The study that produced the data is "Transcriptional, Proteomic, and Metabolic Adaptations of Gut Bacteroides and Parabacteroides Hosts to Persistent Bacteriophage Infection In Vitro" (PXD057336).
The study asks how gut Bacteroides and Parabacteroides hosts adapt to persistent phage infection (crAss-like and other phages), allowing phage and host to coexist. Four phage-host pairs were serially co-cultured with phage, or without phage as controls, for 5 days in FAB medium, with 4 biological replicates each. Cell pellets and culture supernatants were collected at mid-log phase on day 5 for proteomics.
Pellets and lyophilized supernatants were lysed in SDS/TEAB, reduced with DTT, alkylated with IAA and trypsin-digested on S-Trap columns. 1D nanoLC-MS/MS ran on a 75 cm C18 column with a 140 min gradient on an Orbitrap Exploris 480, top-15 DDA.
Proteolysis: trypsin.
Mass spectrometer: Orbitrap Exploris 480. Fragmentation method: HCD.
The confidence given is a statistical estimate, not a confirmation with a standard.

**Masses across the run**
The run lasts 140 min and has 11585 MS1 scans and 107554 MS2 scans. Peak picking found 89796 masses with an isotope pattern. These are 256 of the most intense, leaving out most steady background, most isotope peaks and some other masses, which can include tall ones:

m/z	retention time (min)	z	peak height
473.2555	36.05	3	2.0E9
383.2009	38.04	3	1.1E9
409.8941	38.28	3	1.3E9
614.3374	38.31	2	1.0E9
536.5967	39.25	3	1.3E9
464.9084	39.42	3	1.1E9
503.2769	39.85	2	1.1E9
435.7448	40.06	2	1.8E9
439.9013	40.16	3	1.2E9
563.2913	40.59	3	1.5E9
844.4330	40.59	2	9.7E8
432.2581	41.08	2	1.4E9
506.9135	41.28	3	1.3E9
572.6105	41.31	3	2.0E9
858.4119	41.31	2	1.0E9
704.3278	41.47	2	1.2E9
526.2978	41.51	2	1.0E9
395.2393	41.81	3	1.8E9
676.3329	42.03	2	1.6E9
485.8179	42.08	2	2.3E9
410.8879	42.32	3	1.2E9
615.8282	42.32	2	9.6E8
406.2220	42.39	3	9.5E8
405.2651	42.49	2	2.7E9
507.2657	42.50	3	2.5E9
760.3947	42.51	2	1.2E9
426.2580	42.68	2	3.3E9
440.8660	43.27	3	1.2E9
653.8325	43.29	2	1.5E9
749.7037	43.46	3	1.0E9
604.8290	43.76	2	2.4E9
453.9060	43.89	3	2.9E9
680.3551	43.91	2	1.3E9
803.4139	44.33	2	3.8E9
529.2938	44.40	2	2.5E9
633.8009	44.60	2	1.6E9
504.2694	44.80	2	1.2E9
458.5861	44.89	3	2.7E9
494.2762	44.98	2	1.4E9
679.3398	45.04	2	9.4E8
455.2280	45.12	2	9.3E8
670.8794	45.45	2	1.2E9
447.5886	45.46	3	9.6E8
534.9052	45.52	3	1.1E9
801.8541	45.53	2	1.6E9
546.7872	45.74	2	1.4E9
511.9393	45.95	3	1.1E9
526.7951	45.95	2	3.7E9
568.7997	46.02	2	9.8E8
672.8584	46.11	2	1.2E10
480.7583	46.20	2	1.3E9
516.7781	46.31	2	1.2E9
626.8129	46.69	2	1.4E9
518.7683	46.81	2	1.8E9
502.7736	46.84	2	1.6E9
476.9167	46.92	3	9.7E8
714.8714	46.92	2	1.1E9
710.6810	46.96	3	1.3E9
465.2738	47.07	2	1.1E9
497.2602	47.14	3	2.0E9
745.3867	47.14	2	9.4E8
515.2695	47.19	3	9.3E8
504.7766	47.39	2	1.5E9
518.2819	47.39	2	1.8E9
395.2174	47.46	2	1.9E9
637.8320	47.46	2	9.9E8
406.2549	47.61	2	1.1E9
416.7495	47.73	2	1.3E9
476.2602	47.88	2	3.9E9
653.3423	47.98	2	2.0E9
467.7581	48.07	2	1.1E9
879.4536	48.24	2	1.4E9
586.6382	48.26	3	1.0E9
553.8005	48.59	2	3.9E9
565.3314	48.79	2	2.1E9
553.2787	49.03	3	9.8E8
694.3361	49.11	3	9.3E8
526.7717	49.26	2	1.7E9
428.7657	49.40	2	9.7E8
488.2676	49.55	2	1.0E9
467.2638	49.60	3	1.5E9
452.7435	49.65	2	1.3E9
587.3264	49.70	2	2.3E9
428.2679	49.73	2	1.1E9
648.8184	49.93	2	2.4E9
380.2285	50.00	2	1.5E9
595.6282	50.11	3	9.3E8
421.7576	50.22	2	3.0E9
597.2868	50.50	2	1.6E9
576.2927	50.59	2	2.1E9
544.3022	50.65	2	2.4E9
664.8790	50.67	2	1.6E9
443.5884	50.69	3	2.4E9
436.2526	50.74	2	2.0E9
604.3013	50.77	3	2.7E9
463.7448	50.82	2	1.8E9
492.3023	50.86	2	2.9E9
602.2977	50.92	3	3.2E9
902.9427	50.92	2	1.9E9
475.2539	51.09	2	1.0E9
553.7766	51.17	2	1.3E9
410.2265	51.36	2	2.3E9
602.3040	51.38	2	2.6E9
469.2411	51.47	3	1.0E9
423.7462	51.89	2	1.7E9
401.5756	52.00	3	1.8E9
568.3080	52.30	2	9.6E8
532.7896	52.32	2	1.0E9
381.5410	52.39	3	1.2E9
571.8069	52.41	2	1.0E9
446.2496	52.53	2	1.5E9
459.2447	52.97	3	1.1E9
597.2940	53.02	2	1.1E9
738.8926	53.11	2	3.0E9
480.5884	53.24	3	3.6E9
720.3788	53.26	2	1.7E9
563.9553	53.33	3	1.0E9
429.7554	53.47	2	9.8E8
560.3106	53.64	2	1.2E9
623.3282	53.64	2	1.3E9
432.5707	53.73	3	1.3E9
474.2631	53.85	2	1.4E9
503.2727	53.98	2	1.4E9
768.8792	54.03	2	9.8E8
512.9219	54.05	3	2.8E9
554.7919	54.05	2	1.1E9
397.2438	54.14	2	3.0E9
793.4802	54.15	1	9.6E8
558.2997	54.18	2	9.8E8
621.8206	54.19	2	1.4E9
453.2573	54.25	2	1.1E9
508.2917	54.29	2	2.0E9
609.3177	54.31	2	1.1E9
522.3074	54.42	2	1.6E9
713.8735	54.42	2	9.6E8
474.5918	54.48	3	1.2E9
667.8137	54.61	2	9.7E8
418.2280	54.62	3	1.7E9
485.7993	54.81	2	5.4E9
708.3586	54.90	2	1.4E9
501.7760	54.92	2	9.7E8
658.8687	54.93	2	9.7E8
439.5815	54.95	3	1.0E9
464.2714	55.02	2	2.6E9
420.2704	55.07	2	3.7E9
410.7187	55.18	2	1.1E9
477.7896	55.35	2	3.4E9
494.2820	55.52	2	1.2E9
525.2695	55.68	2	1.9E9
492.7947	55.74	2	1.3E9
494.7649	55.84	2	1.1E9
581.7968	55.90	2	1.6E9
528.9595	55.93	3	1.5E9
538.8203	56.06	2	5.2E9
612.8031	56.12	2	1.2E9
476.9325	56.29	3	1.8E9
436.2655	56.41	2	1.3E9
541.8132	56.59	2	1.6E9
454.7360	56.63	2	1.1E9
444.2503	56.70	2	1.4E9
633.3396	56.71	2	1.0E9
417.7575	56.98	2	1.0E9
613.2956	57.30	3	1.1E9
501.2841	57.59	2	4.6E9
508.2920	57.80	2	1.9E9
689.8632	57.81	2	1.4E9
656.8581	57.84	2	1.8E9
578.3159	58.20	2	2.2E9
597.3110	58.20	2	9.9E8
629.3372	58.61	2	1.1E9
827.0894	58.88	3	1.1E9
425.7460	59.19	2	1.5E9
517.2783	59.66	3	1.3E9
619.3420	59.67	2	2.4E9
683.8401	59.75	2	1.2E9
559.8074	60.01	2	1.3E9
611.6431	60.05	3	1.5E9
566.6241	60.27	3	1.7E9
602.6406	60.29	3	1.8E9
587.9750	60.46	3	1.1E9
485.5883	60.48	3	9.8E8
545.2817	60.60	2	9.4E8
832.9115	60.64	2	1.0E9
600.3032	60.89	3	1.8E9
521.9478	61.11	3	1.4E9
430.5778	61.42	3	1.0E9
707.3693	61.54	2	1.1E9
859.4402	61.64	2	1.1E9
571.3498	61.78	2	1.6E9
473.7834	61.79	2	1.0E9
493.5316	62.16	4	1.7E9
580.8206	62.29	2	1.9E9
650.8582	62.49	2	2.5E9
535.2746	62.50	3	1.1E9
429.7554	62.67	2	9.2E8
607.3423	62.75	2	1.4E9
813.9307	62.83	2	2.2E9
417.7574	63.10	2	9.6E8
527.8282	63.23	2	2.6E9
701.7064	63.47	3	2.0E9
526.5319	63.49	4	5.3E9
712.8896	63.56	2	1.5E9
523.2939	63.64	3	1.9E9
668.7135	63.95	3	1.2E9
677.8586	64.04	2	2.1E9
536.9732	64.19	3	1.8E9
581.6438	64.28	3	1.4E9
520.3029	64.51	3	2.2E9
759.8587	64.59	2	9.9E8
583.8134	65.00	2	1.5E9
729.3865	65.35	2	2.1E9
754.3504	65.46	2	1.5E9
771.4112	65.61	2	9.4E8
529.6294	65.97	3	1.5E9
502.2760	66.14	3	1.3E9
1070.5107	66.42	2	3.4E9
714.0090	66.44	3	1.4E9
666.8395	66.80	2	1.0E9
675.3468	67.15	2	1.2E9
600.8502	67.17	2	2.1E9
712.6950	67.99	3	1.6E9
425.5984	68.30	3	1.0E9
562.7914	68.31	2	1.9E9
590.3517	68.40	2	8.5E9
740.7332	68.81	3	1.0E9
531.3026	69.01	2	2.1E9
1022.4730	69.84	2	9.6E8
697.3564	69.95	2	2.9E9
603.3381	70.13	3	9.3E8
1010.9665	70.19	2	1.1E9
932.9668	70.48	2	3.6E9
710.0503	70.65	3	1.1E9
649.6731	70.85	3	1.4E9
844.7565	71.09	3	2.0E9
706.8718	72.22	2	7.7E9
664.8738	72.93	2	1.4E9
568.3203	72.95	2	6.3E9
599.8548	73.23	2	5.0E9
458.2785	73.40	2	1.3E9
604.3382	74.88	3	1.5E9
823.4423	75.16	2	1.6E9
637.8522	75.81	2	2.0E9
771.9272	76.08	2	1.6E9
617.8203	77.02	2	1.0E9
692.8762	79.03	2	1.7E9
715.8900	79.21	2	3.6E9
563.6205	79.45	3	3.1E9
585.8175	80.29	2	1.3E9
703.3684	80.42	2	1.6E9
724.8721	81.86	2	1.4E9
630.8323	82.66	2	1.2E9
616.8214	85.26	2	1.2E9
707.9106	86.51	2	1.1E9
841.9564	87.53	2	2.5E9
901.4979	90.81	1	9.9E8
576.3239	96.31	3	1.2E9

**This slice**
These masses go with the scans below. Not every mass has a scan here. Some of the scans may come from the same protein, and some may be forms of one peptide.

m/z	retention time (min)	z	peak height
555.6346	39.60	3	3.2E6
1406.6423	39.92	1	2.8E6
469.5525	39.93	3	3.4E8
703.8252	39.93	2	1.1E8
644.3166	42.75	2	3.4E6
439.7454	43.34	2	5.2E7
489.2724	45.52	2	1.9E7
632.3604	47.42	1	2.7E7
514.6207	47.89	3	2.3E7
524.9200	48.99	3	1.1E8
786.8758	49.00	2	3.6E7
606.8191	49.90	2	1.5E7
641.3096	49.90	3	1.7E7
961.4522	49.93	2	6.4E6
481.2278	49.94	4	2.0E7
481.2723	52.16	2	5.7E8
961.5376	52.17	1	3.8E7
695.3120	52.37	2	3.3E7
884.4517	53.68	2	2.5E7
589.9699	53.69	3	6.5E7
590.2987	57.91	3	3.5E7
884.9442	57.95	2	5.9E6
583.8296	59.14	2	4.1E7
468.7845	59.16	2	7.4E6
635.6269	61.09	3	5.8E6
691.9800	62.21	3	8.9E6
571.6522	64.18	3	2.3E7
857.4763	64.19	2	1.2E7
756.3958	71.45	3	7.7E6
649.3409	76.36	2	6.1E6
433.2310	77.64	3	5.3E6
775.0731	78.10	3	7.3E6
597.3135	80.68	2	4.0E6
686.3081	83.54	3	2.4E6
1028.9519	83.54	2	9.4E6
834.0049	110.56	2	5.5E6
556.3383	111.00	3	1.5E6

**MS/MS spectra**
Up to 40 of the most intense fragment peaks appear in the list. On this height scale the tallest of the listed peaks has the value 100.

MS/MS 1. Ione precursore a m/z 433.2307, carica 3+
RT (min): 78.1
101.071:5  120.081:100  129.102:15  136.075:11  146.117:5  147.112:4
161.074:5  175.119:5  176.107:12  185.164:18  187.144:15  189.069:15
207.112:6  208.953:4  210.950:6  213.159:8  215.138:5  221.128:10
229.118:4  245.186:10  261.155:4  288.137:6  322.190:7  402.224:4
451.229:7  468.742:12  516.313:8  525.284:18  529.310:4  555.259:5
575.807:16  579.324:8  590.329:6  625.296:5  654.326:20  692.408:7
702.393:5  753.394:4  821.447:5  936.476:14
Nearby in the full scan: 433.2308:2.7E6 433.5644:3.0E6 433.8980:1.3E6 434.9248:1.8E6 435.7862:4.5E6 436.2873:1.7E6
Fragment annotation: 175.119 y1 +R; 322.190 y2 +F; 451.229 y3 +E; 579.324 y4 +K; 692.408 y5 +L; 821.447 y6 +E; 936.476 y7 +D; 468.742 y7^2; 525.284 y8^2 +L; 575.807 y9^2 +T; 402.224 y6-H2O^2; 221.128 a2; 187.144 internal TL-CO; 215.138 internal TL; 229.118 internal LD; 120.081 imm F
Putative peptide: FTLDELKEFR
Confidence: 0.99
Could also be: nothing close

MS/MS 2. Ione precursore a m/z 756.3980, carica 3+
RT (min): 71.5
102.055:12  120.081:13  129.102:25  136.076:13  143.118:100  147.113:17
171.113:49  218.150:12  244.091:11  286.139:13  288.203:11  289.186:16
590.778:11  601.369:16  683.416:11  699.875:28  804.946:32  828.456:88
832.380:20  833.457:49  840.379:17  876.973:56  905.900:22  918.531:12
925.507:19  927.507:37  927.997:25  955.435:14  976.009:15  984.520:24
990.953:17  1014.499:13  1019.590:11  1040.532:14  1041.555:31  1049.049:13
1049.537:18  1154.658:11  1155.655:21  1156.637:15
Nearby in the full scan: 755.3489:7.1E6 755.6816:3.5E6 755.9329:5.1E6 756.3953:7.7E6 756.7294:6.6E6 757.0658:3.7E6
Fragment annotation: 147.113 y1 +K; 218.150 y2 +A; 289.186 y3 +A; 601.369 y7; 918.531 y10 +FAV; 1019.590 y11 +T; 1156.637 y12 +H; 699.875 y15^2 +GQG; 804.946 y17^2 +PL; 833.457 y18^2 +G; 876.973 y19^2 +S; 927.507 y20^2 +T; 984.520 y21^2 +N; 1049.049 y22^2 +E; 171.113 b2 +GI; 129.102 y1-H2O; 683.416 y8-NH3; 976.009 y21-NH3^2; 1040.532 y22-NH3^2; 143.118 a2; 244.091 internal EN; 102.055 imm E; 120.081 imm F
Putative peptide: GIENTSGPLGQGHTFAVGAAIAAK
Confidence: 0.99
Could also be: nothing close

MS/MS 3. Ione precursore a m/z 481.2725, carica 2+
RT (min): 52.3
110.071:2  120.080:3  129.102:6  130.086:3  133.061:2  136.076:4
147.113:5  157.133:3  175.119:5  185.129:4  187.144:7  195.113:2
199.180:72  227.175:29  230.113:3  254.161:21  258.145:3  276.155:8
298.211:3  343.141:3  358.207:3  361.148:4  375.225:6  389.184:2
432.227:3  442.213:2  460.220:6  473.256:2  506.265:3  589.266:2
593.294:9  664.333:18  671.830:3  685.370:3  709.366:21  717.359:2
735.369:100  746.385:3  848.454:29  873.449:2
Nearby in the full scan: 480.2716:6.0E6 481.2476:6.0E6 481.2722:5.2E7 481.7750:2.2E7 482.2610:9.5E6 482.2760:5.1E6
Fragment annotation: 147.113 y1 +K; 276.155 y2 +E; 375.225 y3 +V; 506.265 y4 +M; 593.294 y5 +S; 664.333 y6 +A; 735.369 y7 +A; 848.454 y8 +L; 227.175 b2 +IL; 298.211 b3 +A; 129.102 y1-H2O; 130.086 y1-NH3; 258.145 y2-H2O; 717.359 y7-H2O; 199.180 a2; 157.133 internal LA-CO; 185.129 internal LA; 230.113 internal AAS; 389.184 internal ASMV
Putative peptide: ILAASMVEK
Confidence: 0.99
Could also be: nothing close

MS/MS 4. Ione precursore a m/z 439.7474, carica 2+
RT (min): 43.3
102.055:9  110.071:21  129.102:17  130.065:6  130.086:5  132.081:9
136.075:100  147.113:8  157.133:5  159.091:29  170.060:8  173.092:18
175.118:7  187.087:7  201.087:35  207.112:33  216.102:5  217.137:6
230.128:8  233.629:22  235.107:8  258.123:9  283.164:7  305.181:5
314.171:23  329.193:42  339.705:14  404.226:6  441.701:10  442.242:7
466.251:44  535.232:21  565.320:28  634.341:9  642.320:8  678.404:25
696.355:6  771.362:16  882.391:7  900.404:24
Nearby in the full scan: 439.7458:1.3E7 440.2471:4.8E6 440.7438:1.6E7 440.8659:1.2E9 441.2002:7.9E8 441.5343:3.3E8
Fragment annotation: 175.118 y1 +R; 329.193 y3 +PG; 466.251 y4 +H; 233.629 y4^2; 565.320 y5 +V; 283.164 y5^2; 678.404 y6 +L; 339.705 y6^2; 404.226 y7^2 +E; 201.087 b2 +AE; 314.171 b3 +L; 173.092 a2; 102.055 imm E; 110.071 imm H
Putative peptide: AELVHPGR
Confidence: 0.99
Could also be: nothing close

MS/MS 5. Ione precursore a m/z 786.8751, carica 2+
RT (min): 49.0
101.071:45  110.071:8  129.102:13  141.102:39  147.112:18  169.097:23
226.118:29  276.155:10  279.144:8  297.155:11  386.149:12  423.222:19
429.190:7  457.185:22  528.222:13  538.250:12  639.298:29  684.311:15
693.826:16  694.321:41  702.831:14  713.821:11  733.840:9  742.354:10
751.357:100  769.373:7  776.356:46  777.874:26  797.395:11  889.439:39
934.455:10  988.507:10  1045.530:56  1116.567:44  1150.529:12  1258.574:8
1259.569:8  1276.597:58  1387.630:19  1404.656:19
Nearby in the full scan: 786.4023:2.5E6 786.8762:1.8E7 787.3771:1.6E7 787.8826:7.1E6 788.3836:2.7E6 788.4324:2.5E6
Fragment annotation: 147.112 y1 +K; 276.155 y2 +E; 423.222 y3 +F; 538.250 y4 +D; 639.298 y5 +T; 776.356 y6 +H; 889.439 y7 +I; 988.507 y8 +V; 1045.530 y9 +G; 1116.567 y10 +A; 1276.597 y11 +C(cam); 1404.656 y12 +Q; 702.831 y12^2; 751.357 y13^2 +P; 169.097 b2 +AP; 297.155 b3 +Q; 457.185 b4 +C(cam); 528.222 b5 +A; 684.311 b7 +GV; 797.395 b8 +I; 934.455 b9 +H; 1150.529 b11 +TD; 713.821 b13^2 +FE; 129.102 y1-H2O; 1258.574 y11-H2O; 1259.569 y11-NH3; 1387.630 y12-NH3; 693.826 y12-H2O^2; 694.321 y12-NH3^2; 742.354 y13-H2O^2; 279.144 b3-H2O; 141.102 a2; 429.190 a4; 777.874 precursor-H2O^2; 226.118 internal PQ; 386.149 internal PQC(cam); 101.071 imm Q; 110.071 imm H
Putative peptide: APQC(cam)AGVIHTDFEK
Confidence: 0.99
Could also be: nothing close

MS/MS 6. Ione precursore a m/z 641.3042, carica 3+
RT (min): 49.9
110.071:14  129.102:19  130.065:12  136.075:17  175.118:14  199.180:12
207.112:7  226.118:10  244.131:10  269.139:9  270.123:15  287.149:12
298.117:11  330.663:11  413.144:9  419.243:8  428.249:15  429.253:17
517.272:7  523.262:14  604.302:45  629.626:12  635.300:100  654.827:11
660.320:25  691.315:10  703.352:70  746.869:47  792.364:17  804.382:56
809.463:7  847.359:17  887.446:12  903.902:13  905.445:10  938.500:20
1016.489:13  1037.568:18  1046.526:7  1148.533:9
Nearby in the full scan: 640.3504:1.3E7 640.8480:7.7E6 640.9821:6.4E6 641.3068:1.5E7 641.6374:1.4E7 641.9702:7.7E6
Fragment annotation: 175.118 y1 +R; 419.243 y3 +IM; 604.302 y10^2; 654.827 y11^2 +T; 703.352 y12^2 +P; 746.869 y13^2 +S; 804.382 y14^2 +D; 298.117 b2-NH3; 413.144 b3-NH3; 287.149 a2; 635.300 precursor-H2O^3; 110.071 imm H
Putative peptide: QWDSPTPGHPERDIMR
Confidence: 0.90
Could also be: nothing close
Probably co-isolated: RGFSNETIENIHNAYR, 3+, precursor 640.98. Ions: 523.262 y4; 660.320 y5; 691.315 b6; 792.364 b7; 887.446 y7; 905.445 b8; 1016.489 y8; 1148.533 b10

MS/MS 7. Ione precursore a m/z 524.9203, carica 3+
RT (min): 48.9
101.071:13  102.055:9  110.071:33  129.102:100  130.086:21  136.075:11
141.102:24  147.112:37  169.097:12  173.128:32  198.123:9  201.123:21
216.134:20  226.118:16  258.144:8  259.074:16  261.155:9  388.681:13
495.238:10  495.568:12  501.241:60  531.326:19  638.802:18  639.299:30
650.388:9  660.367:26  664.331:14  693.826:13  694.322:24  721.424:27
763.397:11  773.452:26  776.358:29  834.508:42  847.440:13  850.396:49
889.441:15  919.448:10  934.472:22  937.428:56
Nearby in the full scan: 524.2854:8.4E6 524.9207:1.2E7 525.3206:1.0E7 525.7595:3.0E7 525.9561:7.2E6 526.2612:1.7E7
Same neutral mass as scan 5, in a different charge state and at about the same time. Shared peaks include that scan's b2, y1, y5, y6 and y7.
Fragment annotation: 147.112 y1 +K; 639.299 y5; 776.358 y6 +H; 388.681 y6^2; 889.441 y7 +I; 638.802 y11^2; 501.241 y13^3 +PQ; 169.097 b2 +AP; 129.102 y1-H2O; 130.086 y1-NH3; 258.144 y2-H2O; 693.826 y12-H2O^2; 694.322 y12-NH3^2; 141.102 a2; 101.071 imm Q; 102.055 imm E; 110.071 imm H
Putative peptide: APQC(cam)AGVIHTDFEK
Confidence: 0.90
Could also be: nothing close

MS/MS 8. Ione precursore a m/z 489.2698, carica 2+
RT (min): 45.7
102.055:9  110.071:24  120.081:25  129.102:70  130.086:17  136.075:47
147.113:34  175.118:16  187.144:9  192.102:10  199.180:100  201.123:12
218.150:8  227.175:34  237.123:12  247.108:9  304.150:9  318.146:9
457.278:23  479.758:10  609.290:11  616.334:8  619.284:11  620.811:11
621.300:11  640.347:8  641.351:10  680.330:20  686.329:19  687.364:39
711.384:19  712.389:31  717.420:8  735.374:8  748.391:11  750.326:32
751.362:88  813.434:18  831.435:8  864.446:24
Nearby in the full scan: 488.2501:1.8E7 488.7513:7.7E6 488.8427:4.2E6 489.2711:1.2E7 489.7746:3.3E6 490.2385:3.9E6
Compared with scan 3, the neutral mass is about 15.99 Da heavier. Shared peaks include that scan's b2 and y1. Shifted by that mass: scan 3's y5 to 609.290, y6 to 680.330, y7 to 751.362, y8 to 864.446.
Fragment annotation: 147.113 y1 +K; 609.290 y5; 680.330 y6 +A; 751.362 y7 +A; 864.446 y8 +L; 227.175 b2 +IL; 831.435 b8; 129.102 y1-H2O; 130.086 y1-NH3; 616.334 y6-CH4SO; 687.364 y7-CH4SO; 199.180 a2; 102.055 imm E
Putative peptide: ILAASM(ox)VEK
Confidence: 0.99
Could also be: nothing close

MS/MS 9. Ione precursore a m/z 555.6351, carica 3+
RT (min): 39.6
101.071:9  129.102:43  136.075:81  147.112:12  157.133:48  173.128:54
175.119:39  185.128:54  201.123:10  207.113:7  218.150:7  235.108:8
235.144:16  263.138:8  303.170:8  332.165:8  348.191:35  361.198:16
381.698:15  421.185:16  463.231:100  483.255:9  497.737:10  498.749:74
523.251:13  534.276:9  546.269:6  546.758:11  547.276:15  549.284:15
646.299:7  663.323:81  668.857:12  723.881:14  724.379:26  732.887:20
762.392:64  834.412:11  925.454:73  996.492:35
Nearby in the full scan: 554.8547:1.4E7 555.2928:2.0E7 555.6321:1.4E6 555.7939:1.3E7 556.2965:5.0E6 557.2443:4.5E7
Fragment annotation: 147.112 y1 +K; 218.150 y2 +A; 668.857 y11^2; 732.887 y12^2 +Q; 201.123 b2 +TV; 724.379 b12^2; 129.102 y1-H2O; 723.881 y12-H2O^2; 173.128 a2; 101.071 imm Q
Putative peptide: TVQFETKDEQKIAK
Confidence: 0.90
Could also be: nothing close

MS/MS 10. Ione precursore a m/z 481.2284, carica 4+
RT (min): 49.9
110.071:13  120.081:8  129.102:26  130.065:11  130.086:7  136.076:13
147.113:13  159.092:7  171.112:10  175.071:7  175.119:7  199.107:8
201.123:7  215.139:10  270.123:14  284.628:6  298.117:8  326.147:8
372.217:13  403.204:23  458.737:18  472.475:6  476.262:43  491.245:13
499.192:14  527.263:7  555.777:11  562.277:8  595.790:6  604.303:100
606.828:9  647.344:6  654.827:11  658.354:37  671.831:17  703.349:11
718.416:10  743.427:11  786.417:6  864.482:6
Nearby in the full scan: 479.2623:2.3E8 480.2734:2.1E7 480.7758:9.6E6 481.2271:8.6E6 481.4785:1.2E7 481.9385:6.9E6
Same neutral mass as scan 6, in a different charge state and at about the same time. Shared peaks include that scan's y1, y10^2, y11^2 and y12^2.
Fragment annotation: 175.119 y1 +R; 458.737 y7^2; 527.263 y8^2 +H; 555.777 y9^2 +G; 604.303 y10^2 +P; 403.204 y10^3; 654.827 y11^2 +T; 703.349 y12^2 +P; 595.790 y10-NH3^2; 298.117 b2-NH3; 499.192 b4-H2O; 171.112 internal PT-CO; 199.107 internal PT; 110.071 imm H; 159.092 imm W
Putative peptide: QWDSPTPGHPERDIMR
Confidence: 0.90
Could also be: nothing close

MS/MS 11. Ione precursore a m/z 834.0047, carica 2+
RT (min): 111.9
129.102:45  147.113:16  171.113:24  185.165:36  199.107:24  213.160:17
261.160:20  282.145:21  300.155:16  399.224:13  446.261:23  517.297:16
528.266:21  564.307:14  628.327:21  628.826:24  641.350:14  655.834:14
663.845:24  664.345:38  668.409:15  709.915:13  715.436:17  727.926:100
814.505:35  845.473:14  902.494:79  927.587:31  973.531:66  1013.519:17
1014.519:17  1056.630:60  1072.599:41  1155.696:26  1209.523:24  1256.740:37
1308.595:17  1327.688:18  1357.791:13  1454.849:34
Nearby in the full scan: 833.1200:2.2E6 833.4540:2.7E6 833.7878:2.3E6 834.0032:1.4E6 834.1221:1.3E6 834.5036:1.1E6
Fragment annotation: 147.113 y1 +K; 715.436 y7; 814.505 y8 +V; 927.587 y9 +I; 1056.630 y10 +E; 1155.696 y11 +V; 1256.740 y12 +T; 1357.791 y13 +T; 1454.849 y14 +P; 727.926 y14^2; 213.160 b2 +VI; 129.102 y1-H2O; 185.165 a2; 282.145 internal PTT-H2O; 300.155 internal PTT; 399.224 internal PTTV; 528.266 internal PTTVE; 641.350 internal PTTVEI
Putative peptide: VIPTTVEIVDIAGLVK
Confidence: 0.75
Could also be: IVPTTVEIVDIAGLVK [0.10]

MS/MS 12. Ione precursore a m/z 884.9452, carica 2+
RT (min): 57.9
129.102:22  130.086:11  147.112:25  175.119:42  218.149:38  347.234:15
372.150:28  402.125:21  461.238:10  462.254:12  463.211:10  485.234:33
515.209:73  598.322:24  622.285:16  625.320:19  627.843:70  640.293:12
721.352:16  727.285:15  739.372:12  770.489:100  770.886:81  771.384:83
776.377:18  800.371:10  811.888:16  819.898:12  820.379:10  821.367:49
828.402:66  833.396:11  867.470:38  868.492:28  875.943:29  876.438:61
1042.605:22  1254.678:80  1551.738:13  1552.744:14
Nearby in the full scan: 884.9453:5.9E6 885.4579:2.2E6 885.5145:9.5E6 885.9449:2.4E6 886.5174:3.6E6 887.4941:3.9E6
Fragment annotation: 147.112 y1 +K; 218.149 y2 +A; 461.238 y4 +NE; 1042.605 y10; 1254.678 y12 +PD; 627.843 y12^2; 770.886 y15^2 +GND; 828.402 y16^2 +N(deam); 515.209 b5; 727.285 b7 +PD; 1551.738 b15; 776.377 b15^2; 811.888 b16^2 +A; 129.102 y1-H2O; 130.086 y1-NH3; 875.943 precursor-H2O^2; 876.438 precursor-NH3^2; 402.125 internal N(deam)GND; 771.384 y15^2+i; 1552.744 b15+i
Putative peptide: IN(deam)GNDPDAIRGALNEAK
Confidence: 0.85
Could also be: nothing close

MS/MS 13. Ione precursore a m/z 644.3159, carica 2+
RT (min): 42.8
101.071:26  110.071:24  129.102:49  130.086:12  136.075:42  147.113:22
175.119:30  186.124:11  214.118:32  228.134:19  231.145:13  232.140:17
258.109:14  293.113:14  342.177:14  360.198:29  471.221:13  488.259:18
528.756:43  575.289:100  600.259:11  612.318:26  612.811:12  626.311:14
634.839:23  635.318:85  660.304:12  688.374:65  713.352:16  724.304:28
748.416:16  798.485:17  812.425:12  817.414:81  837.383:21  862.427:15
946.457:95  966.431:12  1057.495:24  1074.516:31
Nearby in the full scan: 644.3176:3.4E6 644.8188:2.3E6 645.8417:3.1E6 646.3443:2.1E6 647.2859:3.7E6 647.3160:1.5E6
Fragment annotation: 175.119 y1 +R; 232.140 y2 +G; 360.198 y4 +GA; 488.259 y5 +Q; 575.289 y6 +S; 688.374 y7 +I; 817.414 y8 +E; 946.457 y9 +E; 1074.516 y10 +Q; 214.118 b3 +GGV; 342.177 b4 +Q; 471.221 b5 +E; 600.259 b6 +E; 713.352 b7 +I; 1057.495 y10-NH3; 528.756 y10-H2O^2; 186.124 a3; 635.318 precursor-H2O^2; 228.134 internal VQ; 258.109 internal QE; 101.071 imm Q
Putative peptide: GGVQEEISQGAGR
Confidence: 0.99
Could also be: nothing close

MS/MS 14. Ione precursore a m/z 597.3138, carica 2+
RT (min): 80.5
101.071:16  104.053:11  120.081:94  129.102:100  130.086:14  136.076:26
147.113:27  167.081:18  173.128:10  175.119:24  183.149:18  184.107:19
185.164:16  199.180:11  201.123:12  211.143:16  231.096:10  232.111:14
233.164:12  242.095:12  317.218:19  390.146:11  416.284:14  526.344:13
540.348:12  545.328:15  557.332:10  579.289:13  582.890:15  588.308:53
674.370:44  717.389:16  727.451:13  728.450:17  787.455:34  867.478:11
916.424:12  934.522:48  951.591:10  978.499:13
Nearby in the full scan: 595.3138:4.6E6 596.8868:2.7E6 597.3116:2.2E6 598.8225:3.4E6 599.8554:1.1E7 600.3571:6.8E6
Fragment annotation: 147.113 y1 +K; 317.218 y3 +GL; 416.284 y4 +V; 545.328 y5 +E; 674.370 y6 +E; 787.455 y7 +L; 934.522 y8 +F; 129.102 y1-H2O; 130.086 y1-NH3; 242.095 b2-H2O; 390.146 b3-NH3; 916.424 b8-H2O; 101.071 a1; 232.111 a2; 588.308 precursor-H2O^2; 104.053 imm M; 120.081 imm F
Putative peptide: QMFLEEVGLK
Confidence: 0.99
Could also be: nothing close

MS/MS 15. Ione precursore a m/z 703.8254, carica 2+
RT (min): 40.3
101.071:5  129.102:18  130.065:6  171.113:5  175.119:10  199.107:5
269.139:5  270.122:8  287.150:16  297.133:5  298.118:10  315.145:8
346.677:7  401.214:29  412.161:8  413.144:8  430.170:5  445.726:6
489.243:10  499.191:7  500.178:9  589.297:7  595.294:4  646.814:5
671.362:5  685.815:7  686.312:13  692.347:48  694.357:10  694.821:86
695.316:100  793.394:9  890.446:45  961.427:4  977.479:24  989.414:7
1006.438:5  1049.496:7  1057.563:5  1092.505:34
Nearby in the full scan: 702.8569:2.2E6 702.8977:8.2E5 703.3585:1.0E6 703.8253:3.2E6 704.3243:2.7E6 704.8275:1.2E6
Against scan 10, this peptide measures about 515.25 Da lighter. The peaks in common include scan 10's y1. Shifted by that mass, divided by the ion's charge: that scan's y10^2 to 346.677 (y6^2 here), y12^2 to 445.726 (y8^2 here).
Fragment annotation: 175.119 y1 +R; 401.214 y3 +PE; 595.294 y5 +GH; 692.347 y6 +P; 346.677 y6^2; 793.394 y7 +T; 890.446 y8 +P; 445.726 y8^2; 977.479 y9 +S; 489.243 y9^2; 1092.505 y10 +D; 315.145 b2 +QW; 430.170 b3 +D; 1006.438 b9; 297.133 b2-H2O; 298.118 b2-NH3; 412.161 b3-H2O; 413.144 b3-NH3; 499.191 b4-H2O; 500.178 b4-NH3; 989.414 b9-NH3; 101.071 a1; 287.150 a2; 694.821 precursor-H2O^2; 695.316 precursor-NH3^2; 171.113 internal PT-CO; 199.107 internal PT
Putative peptide: QWDSPTPGHPER
Confidence: 0.99
Could also be: nothing close

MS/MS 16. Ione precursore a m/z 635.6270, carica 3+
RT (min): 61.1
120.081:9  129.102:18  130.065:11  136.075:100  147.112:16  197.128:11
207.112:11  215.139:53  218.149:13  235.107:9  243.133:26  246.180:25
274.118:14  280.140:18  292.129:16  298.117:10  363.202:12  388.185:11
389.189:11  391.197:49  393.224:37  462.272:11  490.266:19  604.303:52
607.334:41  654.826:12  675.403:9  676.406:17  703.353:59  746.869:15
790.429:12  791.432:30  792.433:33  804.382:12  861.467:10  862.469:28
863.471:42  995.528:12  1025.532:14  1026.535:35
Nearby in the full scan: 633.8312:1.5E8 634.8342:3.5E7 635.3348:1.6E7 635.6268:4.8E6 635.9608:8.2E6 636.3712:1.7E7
Relative to scan 10, the neutral mass is about 17.03 Da lighter. Shared peaks include that scan's y10^2, y11^2 and y12^2.
Fragment annotation: 604.303 y10^2; 654.826 y11^2 +T; 703.353 y12^2 +P; 746.869 y13^2 +S; 804.382 y14^2 +D; 298.117 b2 +(pyro)-QW
Putative peptide: (pyro)-QWDSPTPGHPERDIMR
Confidence: 0.90
Could also be: nothing close

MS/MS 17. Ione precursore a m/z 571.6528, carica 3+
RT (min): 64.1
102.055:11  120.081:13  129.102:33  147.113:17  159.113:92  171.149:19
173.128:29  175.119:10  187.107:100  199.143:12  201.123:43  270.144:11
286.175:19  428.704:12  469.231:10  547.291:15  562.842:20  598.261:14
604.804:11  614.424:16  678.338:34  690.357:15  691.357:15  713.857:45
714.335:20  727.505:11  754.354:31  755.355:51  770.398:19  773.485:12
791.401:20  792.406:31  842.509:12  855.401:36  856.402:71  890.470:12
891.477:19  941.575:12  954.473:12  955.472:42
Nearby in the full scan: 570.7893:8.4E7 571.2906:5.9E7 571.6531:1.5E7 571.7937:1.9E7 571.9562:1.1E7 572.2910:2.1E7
Fragment annotation: 147.113 y1 +K; 614.424 y6; 727.505 y7 +I; 129.102 y1-H2O; 201.123 y2-NH3; 102.055 a1
Putative peptide: EAVKDENAEILIVAAK
Confidence: 0.60
Could also be: nothing close
Probably co-isolated: SVVTGVEM(ox)FR, 2+, precursor 570.79. Ions: 175.119 y1; 187.107 b2; 286.175 b3; 598.261 y4; 754.354 y6; 855.401 y7; 954.473 y8

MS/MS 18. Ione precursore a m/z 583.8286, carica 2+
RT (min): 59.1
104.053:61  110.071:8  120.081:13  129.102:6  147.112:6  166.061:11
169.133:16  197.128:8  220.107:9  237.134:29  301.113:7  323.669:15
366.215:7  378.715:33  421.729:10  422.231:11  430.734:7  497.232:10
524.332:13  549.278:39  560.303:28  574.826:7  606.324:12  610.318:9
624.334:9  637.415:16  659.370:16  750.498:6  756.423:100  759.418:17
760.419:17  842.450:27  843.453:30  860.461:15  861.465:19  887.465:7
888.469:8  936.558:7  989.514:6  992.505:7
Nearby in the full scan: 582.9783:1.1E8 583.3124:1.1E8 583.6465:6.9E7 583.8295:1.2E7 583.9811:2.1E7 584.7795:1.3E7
Fragment annotation: 524.332 y4; 637.415 y5 +I; 750.498 y6 +I; 936.558 y8 +DA; 574.826 precursor-H2O^2; 110.071 imm H
Putative peptide: ETDAIIHVLR
Confidence: 0.80
Could also be: ETDAILHVLR [0.05]
Probably co-isolated: VHPTGGPITMPVGDQIK, 3+, precursor 582.98. Ions: 147.112 y1; 237.134 b2; 549.278 b6; 560.303 y5; 659.370 y6; 756.423 y7; 759.418 b8; 860.461 b9; 887.465 y8

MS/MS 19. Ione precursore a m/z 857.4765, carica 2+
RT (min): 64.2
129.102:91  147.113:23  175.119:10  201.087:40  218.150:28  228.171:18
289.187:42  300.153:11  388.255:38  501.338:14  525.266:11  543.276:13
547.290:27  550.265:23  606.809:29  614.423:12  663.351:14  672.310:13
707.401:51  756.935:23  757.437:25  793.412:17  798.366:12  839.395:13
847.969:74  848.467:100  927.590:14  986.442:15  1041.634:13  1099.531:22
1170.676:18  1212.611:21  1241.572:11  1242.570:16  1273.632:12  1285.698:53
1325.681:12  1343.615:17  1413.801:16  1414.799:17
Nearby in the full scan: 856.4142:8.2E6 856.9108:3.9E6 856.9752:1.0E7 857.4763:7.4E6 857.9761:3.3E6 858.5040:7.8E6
Fragment annotation: 147.113 y1 +K; 218.150 y2 +A; 289.187 y3 +A; 388.255 y4 +V; 501.338 y5 +I; 614.423 y6 +L; 927.590 y9 +AEI; 1041.634 y10 +N; 1170.676 y11 +E; 1285.698 y12 +D; 1413.801 y13 +K; 707.401 y13^2; 756.935 y14^2 +V; 201.087 b2 +EA; 300.153 b3 +V; 543.276 b5 +KD; 986.442 b9; 1099.531 b10 +I; 550.265 b10^2; 1212.611 b11 +L; 606.809 b11^2; 663.351 b12^2 +I; 129.102 y1-H2O; 525.266 b5-H2O; 839.395 b8-H2O; 847.969 precursor-H2O^2; 848.467 precursor-NH3^2; 228.171 internal VK; 757.437 y14^2+i; 1414.799 y13+i
Putative peptide: EAVKDENAEILIVAAK picked at isotope +1
Confidence: 0.99
Could also be: nothing close

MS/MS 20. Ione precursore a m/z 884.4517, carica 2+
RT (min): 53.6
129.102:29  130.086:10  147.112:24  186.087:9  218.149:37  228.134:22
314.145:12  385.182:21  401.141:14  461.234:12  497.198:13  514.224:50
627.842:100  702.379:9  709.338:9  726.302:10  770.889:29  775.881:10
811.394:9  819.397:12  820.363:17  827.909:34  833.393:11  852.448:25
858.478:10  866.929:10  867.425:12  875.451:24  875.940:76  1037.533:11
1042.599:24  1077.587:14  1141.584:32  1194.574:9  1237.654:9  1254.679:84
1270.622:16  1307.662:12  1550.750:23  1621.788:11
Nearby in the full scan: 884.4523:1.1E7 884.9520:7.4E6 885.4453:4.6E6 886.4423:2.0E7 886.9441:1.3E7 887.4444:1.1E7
Against scan 12, the neutral mass is about 0.99 Da lighter. Recurring here: scan 12's y1, y2, y4, y10, y12, y12^2 and y15^2. Shifted by that mass, divided by the ion's charge: scan 12's b5 to 514.224, b7 to 726.302, b15 to 1550.750, b15^2 to 775.881, b16^2 to 811.394.
Fragment annotation: 147.112 y1 +K; 218.149 y2 +A; 461.234 y4 +NE; 702.379 y7 +GAL; 858.478 y8 +R; 1042.599 y10 +AI; 1254.679 y12 +PD; 627.842 y12^2; 770.889 y15^2 +GND; 827.909 y16^2 +N; 228.134 b2 +IN; 514.224 b5 +GND; 726.302 b7 +PD; 1194.574 b12; 1307.662 b13 +L; 1550.750 b15 +NE; 775.881 b15^2; 1621.788 b16 +A; 811.394 b16^2; 129.102 y1-H2O; 130.086 y1-NH3; 1237.654 y12-NH3; 819.397 y16-NH3^2; 497.198 b5-NH3; 875.451 precursor-H2O^2; 875.940 precursor-NH3^2; 401.141 internal NGND
Putative peptide: INGNDPDAIRGALNEAK
Confidence: 0.99
Could also be: nothing close

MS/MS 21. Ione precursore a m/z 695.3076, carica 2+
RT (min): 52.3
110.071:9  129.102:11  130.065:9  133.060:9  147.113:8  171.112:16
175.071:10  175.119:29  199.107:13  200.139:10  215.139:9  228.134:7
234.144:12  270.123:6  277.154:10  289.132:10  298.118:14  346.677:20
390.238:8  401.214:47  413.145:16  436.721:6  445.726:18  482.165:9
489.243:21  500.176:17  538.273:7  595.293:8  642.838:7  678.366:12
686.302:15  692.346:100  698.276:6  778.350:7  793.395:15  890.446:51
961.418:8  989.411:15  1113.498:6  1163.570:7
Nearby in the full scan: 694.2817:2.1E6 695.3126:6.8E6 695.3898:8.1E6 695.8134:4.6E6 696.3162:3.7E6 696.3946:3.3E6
Relative to scan 15, the neutral mass is about 17.04 Da lighter. Shared peaks include that scan's y3, y5, y6, y6^2, y7, y8, y8^2 and y9^2. Shifted by that mass: that scan's b2 to 298.118, b3 to 413.145, b9 to 989.411.
Fragment annotation: 175.119 y1 +R; 401.214 y3 +PE; 538.273 y4 +H; 595.293 y5 +G; 692.346 y6 +P; 346.677 y6^2; 793.395 y7 +T; 890.446 y8 +P; 445.726 y8^2; 489.243 y9^2 +S; 298.118 b2 +(pyro)-QW; 413.145 b3 +D; 500.176 b4 +S; 698.276 b6 +PT; 989.411 b9 +PGH; 436.721 y8-H2O^2; 482.165 b4-H2O; 270.123 a2; 961.418 a9; 686.302 precursor-H2O^2; 171.112 internal PT-CO; 199.107 internal PT; 110.071 imm H
Putative peptide: (pyro)-QWDSPTPGHPER
Confidence: 0.90
Could also be: nothing close

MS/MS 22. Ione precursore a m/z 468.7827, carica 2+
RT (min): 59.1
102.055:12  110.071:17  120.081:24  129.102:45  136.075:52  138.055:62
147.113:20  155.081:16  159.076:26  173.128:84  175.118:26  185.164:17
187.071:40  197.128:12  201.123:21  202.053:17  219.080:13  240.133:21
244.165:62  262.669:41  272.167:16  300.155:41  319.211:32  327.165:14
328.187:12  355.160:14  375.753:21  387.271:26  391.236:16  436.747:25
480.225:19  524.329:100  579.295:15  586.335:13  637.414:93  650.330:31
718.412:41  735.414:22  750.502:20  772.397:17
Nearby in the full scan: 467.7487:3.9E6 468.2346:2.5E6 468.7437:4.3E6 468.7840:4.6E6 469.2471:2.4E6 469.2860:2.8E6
Fragment annotation: 175.118 y1 +R; 387.271 y3 +VL; 524.329 y4 +H; 262.669 y4^2; 637.414 y5 +I; 319.211 y5^2; 750.502 y6 +I; 375.753 y6^2; 187.071 b2 +DA; 300.155 b3 +I; 159.076 a2; 110.071 imm H
Putative peptide: DAIIHVLR
Confidence: 0.98
Could also be: nothing close

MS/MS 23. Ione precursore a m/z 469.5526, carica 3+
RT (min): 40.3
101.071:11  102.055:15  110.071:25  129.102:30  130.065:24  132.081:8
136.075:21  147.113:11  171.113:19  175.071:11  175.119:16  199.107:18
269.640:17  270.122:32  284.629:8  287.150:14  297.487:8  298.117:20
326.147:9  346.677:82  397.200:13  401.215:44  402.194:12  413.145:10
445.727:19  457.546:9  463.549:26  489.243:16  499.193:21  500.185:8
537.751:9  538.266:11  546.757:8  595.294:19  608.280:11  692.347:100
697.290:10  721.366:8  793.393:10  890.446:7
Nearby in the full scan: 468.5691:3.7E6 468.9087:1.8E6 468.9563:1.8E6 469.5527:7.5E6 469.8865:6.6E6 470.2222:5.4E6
Same neutral mass as scan 15, at another charge and at about the same time. Shared peaks include scan 15's y3, y5, y6, y6^2, y7, y8, y8^2 and y9^2.
Fragment annotation: 175.119 y1 +R; 401.215 y3 +PE; 269.640 y4^2 +H; 595.294 y5 +G; 692.347 y6 +P; 346.677 y6^2; 793.393 y7 +T; 397.200 y7^2; 890.446 y8 +P; 445.727 y8^2; 489.243 y9^2 +S; 546.757 y10^2 +D; 537.751 y10-H2O^2; 298.117 b2-NH3; 413.145 b3-NH3; 499.193 b4-H2O; 697.290 b6-H2O; 101.071 a1; 287.150 a2; 463.549 precursor-H2O^3; 171.113 internal PT-CO; 199.107 internal PT; 102.055 imm E; 110.071 imm H
Putative peptide: QWDSPTPGHPER
Confidence: 0.99
Could also be: nothing close

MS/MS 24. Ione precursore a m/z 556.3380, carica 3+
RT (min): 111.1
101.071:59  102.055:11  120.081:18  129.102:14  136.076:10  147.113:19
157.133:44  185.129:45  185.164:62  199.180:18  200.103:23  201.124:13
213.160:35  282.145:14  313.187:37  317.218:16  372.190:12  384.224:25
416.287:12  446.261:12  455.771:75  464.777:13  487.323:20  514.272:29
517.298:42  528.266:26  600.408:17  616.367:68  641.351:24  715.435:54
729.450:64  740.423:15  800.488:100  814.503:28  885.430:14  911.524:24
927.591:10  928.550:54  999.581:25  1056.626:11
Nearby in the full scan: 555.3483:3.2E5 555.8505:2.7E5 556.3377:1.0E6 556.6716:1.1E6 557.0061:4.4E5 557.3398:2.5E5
Fragment annotation: 147.113 y1 +K; 416.287 y4 +GLV; 487.323 y5 +A; 600.408 y6 +I; 715.435 y7 +D; 814.503 y8 +V; 927.591 y9 +I; 1056.626 y10 +E; 213.160 b2 +VI; 740.423 b7; 129.102 y1-H2O; 185.164 a2; 528.266 internal PTTVE; 641.351 internal PTTVEI; 102.055 imm E
Putative peptide: VIPTTVEIVDIAGLVK
Confidence: 0.75
Could also be: IVPTTVEIVDIAGLVK [0.10]

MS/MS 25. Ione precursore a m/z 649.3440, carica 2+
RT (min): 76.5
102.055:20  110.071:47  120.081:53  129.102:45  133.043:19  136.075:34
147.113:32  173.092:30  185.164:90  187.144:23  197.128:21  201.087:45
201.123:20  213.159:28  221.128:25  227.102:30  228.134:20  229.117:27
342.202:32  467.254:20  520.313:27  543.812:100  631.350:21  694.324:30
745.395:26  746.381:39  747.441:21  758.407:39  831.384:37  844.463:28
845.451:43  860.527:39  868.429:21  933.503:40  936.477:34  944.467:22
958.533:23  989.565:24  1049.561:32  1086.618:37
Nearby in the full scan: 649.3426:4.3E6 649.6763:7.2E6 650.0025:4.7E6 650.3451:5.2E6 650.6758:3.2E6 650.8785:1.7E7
Fragment annotation: 936.477 y7; 1049.561 y8 +L; 221.128 a2; 102.055 imm E; 120.081 imm F
Putative peptide: FTLDELKEFR
Confidence: 0.60
Could also be: nothing close

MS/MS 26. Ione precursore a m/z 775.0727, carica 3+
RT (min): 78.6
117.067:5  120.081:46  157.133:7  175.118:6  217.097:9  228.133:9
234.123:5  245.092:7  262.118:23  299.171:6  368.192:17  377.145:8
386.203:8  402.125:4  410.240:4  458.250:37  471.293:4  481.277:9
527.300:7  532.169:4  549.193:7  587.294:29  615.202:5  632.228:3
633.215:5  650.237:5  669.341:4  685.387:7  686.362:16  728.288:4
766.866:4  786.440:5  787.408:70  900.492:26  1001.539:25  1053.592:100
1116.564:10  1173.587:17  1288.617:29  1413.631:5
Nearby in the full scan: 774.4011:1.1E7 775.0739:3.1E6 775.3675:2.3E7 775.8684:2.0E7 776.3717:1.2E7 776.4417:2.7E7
Fragment annotation: -
Putative peptide: unidentified
Several fragments fit a peptide of similar m/z: FNDGDTITVEPWR, 2+, precursor 775.37. Ions: 175.118 y1; 262.118 b2; 377.145 b3; 458.250 y3; 549.193 b5; 587.294 y4; 650.237 b6; 686.362 y5; 787.408 y6; 900.492 y7; 1001.539 y8; 1116.564 y9; 1173.587 y10; 1288.617 y11

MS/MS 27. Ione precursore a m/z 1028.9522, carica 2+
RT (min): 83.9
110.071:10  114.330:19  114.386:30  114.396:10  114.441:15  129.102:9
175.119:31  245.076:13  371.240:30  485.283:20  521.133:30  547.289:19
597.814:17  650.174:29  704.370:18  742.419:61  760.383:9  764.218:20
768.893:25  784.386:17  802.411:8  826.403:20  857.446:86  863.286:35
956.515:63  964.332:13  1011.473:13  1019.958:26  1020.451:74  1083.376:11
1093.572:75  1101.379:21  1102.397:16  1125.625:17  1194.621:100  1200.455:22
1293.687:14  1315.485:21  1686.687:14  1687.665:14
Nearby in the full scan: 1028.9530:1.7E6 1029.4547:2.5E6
Fragment annotation: 175.119 y1 +R; 371.240 y3 +PV; 485.283 y4 +N; 742.419 y7 +GSI; 857.446 y8 +D; 956.515 y9 +V; 1093.572 y10 +H; 547.289 y10^2; 1194.621 y11 +T; 597.814 y11^2; 1293.687 y12 +V; 704.370 y13^2 +N; 768.893 y14^2 +E; 826.403 y15^2 +D; 521.133 b4; 650.174 b5 +E; 764.218 b6 +N; 863.286 b7 +V; 964.332 b8 +T; 1200.455 b10 +HV; 1315.485 b11 +D; 760.383 y14-NH3^2; 1083.376 b9-H2O; 245.076 internal DE; 110.071 imm H
Putative peptide: C(pyrocam)FDDENVTHVDGSINPVR
Confidence: 0.70
Could also be: nothing close

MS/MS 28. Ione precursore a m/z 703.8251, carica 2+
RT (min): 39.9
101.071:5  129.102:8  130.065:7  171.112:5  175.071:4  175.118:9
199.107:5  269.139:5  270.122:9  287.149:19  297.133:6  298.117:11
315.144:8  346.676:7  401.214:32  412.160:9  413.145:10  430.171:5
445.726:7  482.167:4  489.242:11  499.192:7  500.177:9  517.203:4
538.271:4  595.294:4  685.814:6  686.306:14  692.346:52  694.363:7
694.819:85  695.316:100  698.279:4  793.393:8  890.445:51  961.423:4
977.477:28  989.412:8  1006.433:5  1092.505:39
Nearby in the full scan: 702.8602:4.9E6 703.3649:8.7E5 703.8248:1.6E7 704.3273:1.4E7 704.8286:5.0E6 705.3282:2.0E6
Same neutral mass as scan 23, in a different charge state and at about the same time. Recurring here: that scan's y3, y5, y6, y6^2, y7, y8, y8^2 and y9^2.
Fragment annotation: 175.118 y1 +R; 401.214 y3 +PE; 538.271 y4 +H; 595.294 y5 +G; 692.346 y6 +P; 346.676 y6^2; 793.393 y7 +T; 890.445 y8 +P; 445.726 y8^2; 977.477 y9 +S; 489.242 y9^2; 1092.505 y10 +D; 315.144 b2 +QW; 430.171 b3 +D; 517.203 b4 +S; 1006.433 b9; 297.133 b2-H2O; 298.117 b2-NH3; 412.160 b3-H2O; 413.145 b3-NH3; 499.192 b4-H2O; 500.177 b4-NH3; 698.279 b6-NH3; 989.412 b9-NH3; 101.071 a1; 287.149 a2; 694.819 precursor-H2O^2; 695.316 precursor-NH3^2; 171.112 internal PT-CO; 199.107 internal PT
Putative peptide: QWDSPTPGHPER
Confidence: 0.99
Could also be: nothing close

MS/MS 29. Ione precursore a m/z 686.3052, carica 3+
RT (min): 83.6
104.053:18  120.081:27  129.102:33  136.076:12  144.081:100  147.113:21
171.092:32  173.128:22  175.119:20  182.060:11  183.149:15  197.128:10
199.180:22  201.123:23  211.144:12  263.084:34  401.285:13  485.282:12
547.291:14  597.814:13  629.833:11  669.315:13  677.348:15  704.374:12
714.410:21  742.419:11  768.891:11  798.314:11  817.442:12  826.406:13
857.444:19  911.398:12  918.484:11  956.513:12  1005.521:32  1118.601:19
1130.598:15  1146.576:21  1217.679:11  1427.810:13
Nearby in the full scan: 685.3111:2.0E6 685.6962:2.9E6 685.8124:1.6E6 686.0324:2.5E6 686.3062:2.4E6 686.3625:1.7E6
Fragment annotation: 175.119 y1 +R; 485.282 y4 +NPV; 742.419 y7 +GSI; 857.444 y8 +D; 956.513 y9 +V; 547.291 y10^2 +H; 597.814 y11^2 +T; 704.374 y13^2 +NV; 768.891 y14^2 +E; 826.406 y15^2 +D; 263.084 a2; 120.081 imm F
Putative peptide: C(pyrocam)FDDENVTHVDGSINPVR
Confidence: 0.70
Could also be: nothing close

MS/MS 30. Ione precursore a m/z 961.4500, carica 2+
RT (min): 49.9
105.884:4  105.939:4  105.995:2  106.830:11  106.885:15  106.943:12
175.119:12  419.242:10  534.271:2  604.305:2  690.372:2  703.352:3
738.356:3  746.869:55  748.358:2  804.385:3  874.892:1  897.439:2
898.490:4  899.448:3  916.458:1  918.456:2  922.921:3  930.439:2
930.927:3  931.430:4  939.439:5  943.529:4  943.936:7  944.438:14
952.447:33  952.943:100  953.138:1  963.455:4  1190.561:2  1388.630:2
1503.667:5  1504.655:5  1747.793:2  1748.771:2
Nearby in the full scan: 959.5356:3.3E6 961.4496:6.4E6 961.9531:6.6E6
Same neutral mass as scan 10, in a different charge state and at about the same time. Recurring here: that scan's y1, y10^2 and y12^2.
Fragment annotation: 175.119 y1 +R; 419.242 y3 +IM; 534.271 y4 +D; 690.372 y5 +R; 916.458 y7 +PE; 604.305 y10^2 +PGH; 703.352 y12^2 +PT; 746.869 y13^2 +S; 804.385 y14^2 +D; 897.439 y15^2 +W; 1388.630 b12; 1503.667 b13 +D; 1747.793 b15 +IM; 899.448 y7-NH3; 1190.561 y10-NH3; 738.356 y13-NH3^2; 952.447 precursor-H2O^2; 952.943 precursor-NH3^2
Putative peptide: QWDSPTPGHPERDIMR
Confidence: 0.99
Could also be: nothing close

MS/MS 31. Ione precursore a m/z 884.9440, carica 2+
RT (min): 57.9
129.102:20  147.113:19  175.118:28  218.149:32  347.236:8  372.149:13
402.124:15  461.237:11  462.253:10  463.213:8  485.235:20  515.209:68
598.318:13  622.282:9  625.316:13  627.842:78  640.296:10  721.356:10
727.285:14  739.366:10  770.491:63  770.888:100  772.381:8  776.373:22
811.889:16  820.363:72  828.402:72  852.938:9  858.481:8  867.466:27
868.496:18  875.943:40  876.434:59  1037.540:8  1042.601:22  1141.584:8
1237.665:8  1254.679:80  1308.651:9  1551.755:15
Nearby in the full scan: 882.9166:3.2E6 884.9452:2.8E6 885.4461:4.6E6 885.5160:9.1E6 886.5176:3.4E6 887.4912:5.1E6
The same precursor as scan 12 and at about the same time. Recurring here: that scan's y1, y2, y4, y10, y12, y12^2, y15^2 and y16^2.
Fragment annotation: 147.113 y1 +K; 218.149 y2 +A; 461.237 y4 +NE; 858.481 y8; 1042.601 y10 +AI; 1254.679 y12 +PD; 627.842 y12^2; 770.888 y15^2 +GND; 828.402 y16^2 +N(deam); 515.209 b5; 727.285 b7 +PD; 1308.651 b13; 776.373 b15^2 +NE; 811.889 b16^2 +A; 129.102 y1-H2O; 875.943 precursor-H2O^2; 876.434 precursor-NH3^2; 402.124 internal N(deam)GND
Putative peptide: IN(deam)GNDPDAIRGALNEAK
Confidence: 0.99
Could also be: nothing close

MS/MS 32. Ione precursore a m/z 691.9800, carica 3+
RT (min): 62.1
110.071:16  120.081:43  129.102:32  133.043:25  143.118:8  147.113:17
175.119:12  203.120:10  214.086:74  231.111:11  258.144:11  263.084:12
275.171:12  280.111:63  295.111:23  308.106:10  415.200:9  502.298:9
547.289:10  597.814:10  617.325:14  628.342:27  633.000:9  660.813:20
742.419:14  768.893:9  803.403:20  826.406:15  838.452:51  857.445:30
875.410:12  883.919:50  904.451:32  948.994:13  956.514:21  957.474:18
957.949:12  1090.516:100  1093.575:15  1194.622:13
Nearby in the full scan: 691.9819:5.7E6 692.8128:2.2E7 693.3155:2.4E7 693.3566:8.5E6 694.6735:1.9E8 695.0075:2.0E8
Fragment annotation: 175.119 y1 +R; 742.419 y7; 857.445 y8 +D; 956.514 y9 +V; 1093.575 y10 +H; 547.289 y10^2; 1194.622 y11 +T; 597.814 y11^2; 768.893 y14^2 +ENV; 826.406 y15^2 +D; 883.919 y16^2 +D; 308.106 b2 +C(cam)F; 875.410 y16-NH3^2; 133.043 a1; 280.111 a2; 258.144 internal GSI; 110.071 imm H; 120.081 imm F
Putative peptide: C(cam)FDDENVTHVDGSINPVR
Confidence: 0.99
Could also be: nothing close
Probably co-isolated: FM(ox)GETWDQVQK, 2+, precursor 692.81. Ions: 147.113 y1; 275.171 y2; 295.111 b2; 502.298 y4; 617.325 y5; 803.403 y6; 904.451 y7; 1090.516 y9

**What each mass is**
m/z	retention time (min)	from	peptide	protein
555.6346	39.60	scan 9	TVQFETKDEQKIAK	ychF
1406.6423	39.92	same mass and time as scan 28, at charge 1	QWDSPTPGHPER	transketolase (A0AB37M8F4)
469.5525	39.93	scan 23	QWDSPTPGHPER	transketolase (A0AB37M8F4)
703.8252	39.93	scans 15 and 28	QWDSPTPGHPER	transketolase (A0AB37M8F4)
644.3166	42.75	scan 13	GGVQEEISQGAGR	transketolase (A0AB37M8F4)
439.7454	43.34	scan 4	AELVHPGR	ychF
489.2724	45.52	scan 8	ILAASM(ox)VEK	transketolase (A0AB37M8F4)
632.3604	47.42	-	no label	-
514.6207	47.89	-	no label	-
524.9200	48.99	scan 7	APQC(cam)AGVIHTDFEK	ychF
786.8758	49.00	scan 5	APQC(cam)AGVIHTDFEK	ychF
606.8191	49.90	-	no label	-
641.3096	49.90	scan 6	QWDSPTPGHPERDIMR	transketolase (A0AB37M8F4)
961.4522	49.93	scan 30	QWDSPTPGHPERDIMR	transketolase (A0AB37M8F4)
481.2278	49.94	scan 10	QWDSPTPGHPERDIMR	transketolase (A0AB37M8F4)
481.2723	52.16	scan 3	ILAASMVEK	transketolase (A0AB37M8F4)
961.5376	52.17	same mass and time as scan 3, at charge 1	ILAASMVEK	transketolase (A0AB37M8F4)
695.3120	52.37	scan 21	(pyro)-QWDSPTPGHPER	transketolase (A0AB37M8F4)
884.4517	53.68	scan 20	INGNDPDAIRGALNEAK	transketolase (A0AB37M8F4)
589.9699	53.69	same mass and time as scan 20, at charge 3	INGNDPDAIRGALNEAK	transketolase (A0AB37M8F4)
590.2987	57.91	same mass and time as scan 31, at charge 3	IN(deam)GNDPDAIRGALNEAK	transketolase (A0AB37M8F4)
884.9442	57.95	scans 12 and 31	IN(deam)GNDPDAIRGALNEAK	transketolase (A0AB37M8F4)
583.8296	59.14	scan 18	ETDAIIHVLR (I or L uncertain)	ychF
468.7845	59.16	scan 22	DAIIHVLR	ychF
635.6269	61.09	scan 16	(pyro)-QWDSPTPGHPERDIMR	transketolase (A0AB37M8F4)
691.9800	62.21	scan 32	C(cam)FDDENVTHVDGSINPVR	ychF
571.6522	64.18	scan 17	EAVKDENAEILIVAAK (uncertain)	ychF, if the peptide is right
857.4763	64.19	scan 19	EAVKDENAEILIVAAK picked at isotope +1	ychF
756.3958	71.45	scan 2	GIENTSGPLGQGHTFAVGAAIAAK	transketolase (A0AB37M8F4)
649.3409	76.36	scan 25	FTLDELKEFR (uncertain)	transketolase (A0AB37M8F4), if the peptide is right
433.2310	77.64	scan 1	FTLDELKEFR	transketolase (A0AB37M8F4)
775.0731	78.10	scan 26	no label	-
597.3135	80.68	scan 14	QMFLEEVGLK	ychF
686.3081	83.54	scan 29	C(pyrocam)FDDENVTHVDGSINPVR (uncertain)	ychF, if the peptide is right
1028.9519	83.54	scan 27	C(pyrocam)FDDENVTHVDGSINPVR (uncertain)	ychF, if the peptide is right
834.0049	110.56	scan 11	VIPTTVEIVDIAGLVK (uncertain)	-
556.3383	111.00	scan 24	VIPTTVEIVDIAGLVK (uncertain)	-

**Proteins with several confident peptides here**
- Scans 1, 2, 3, 6, 8, 10, 12, 13, 15, 16, 20, 21, 23, 28, 30 and 31: 7 peptides of transketolase (DWZ32_19470, A0AB37M8F4, Bacteroides intestinalis). These scans cover residues 16-24, 84-133, 154-166 and 213-229 of its 669 residues. Scan 25 may belong here too.
- Scans 4, 5, 7, 9, 14, 18, 19, 22 and 32: 8 peptides of Ribosome-binding ATPase YchF (ychF, A0A412Y1B9, Bacteroides intestinalis). These scans cover residues 55-62, 96-123, 181-194, 227-242, 257-266 and 305-318 of its 367 residues. Scans 17, 27 and 29 may belong here too.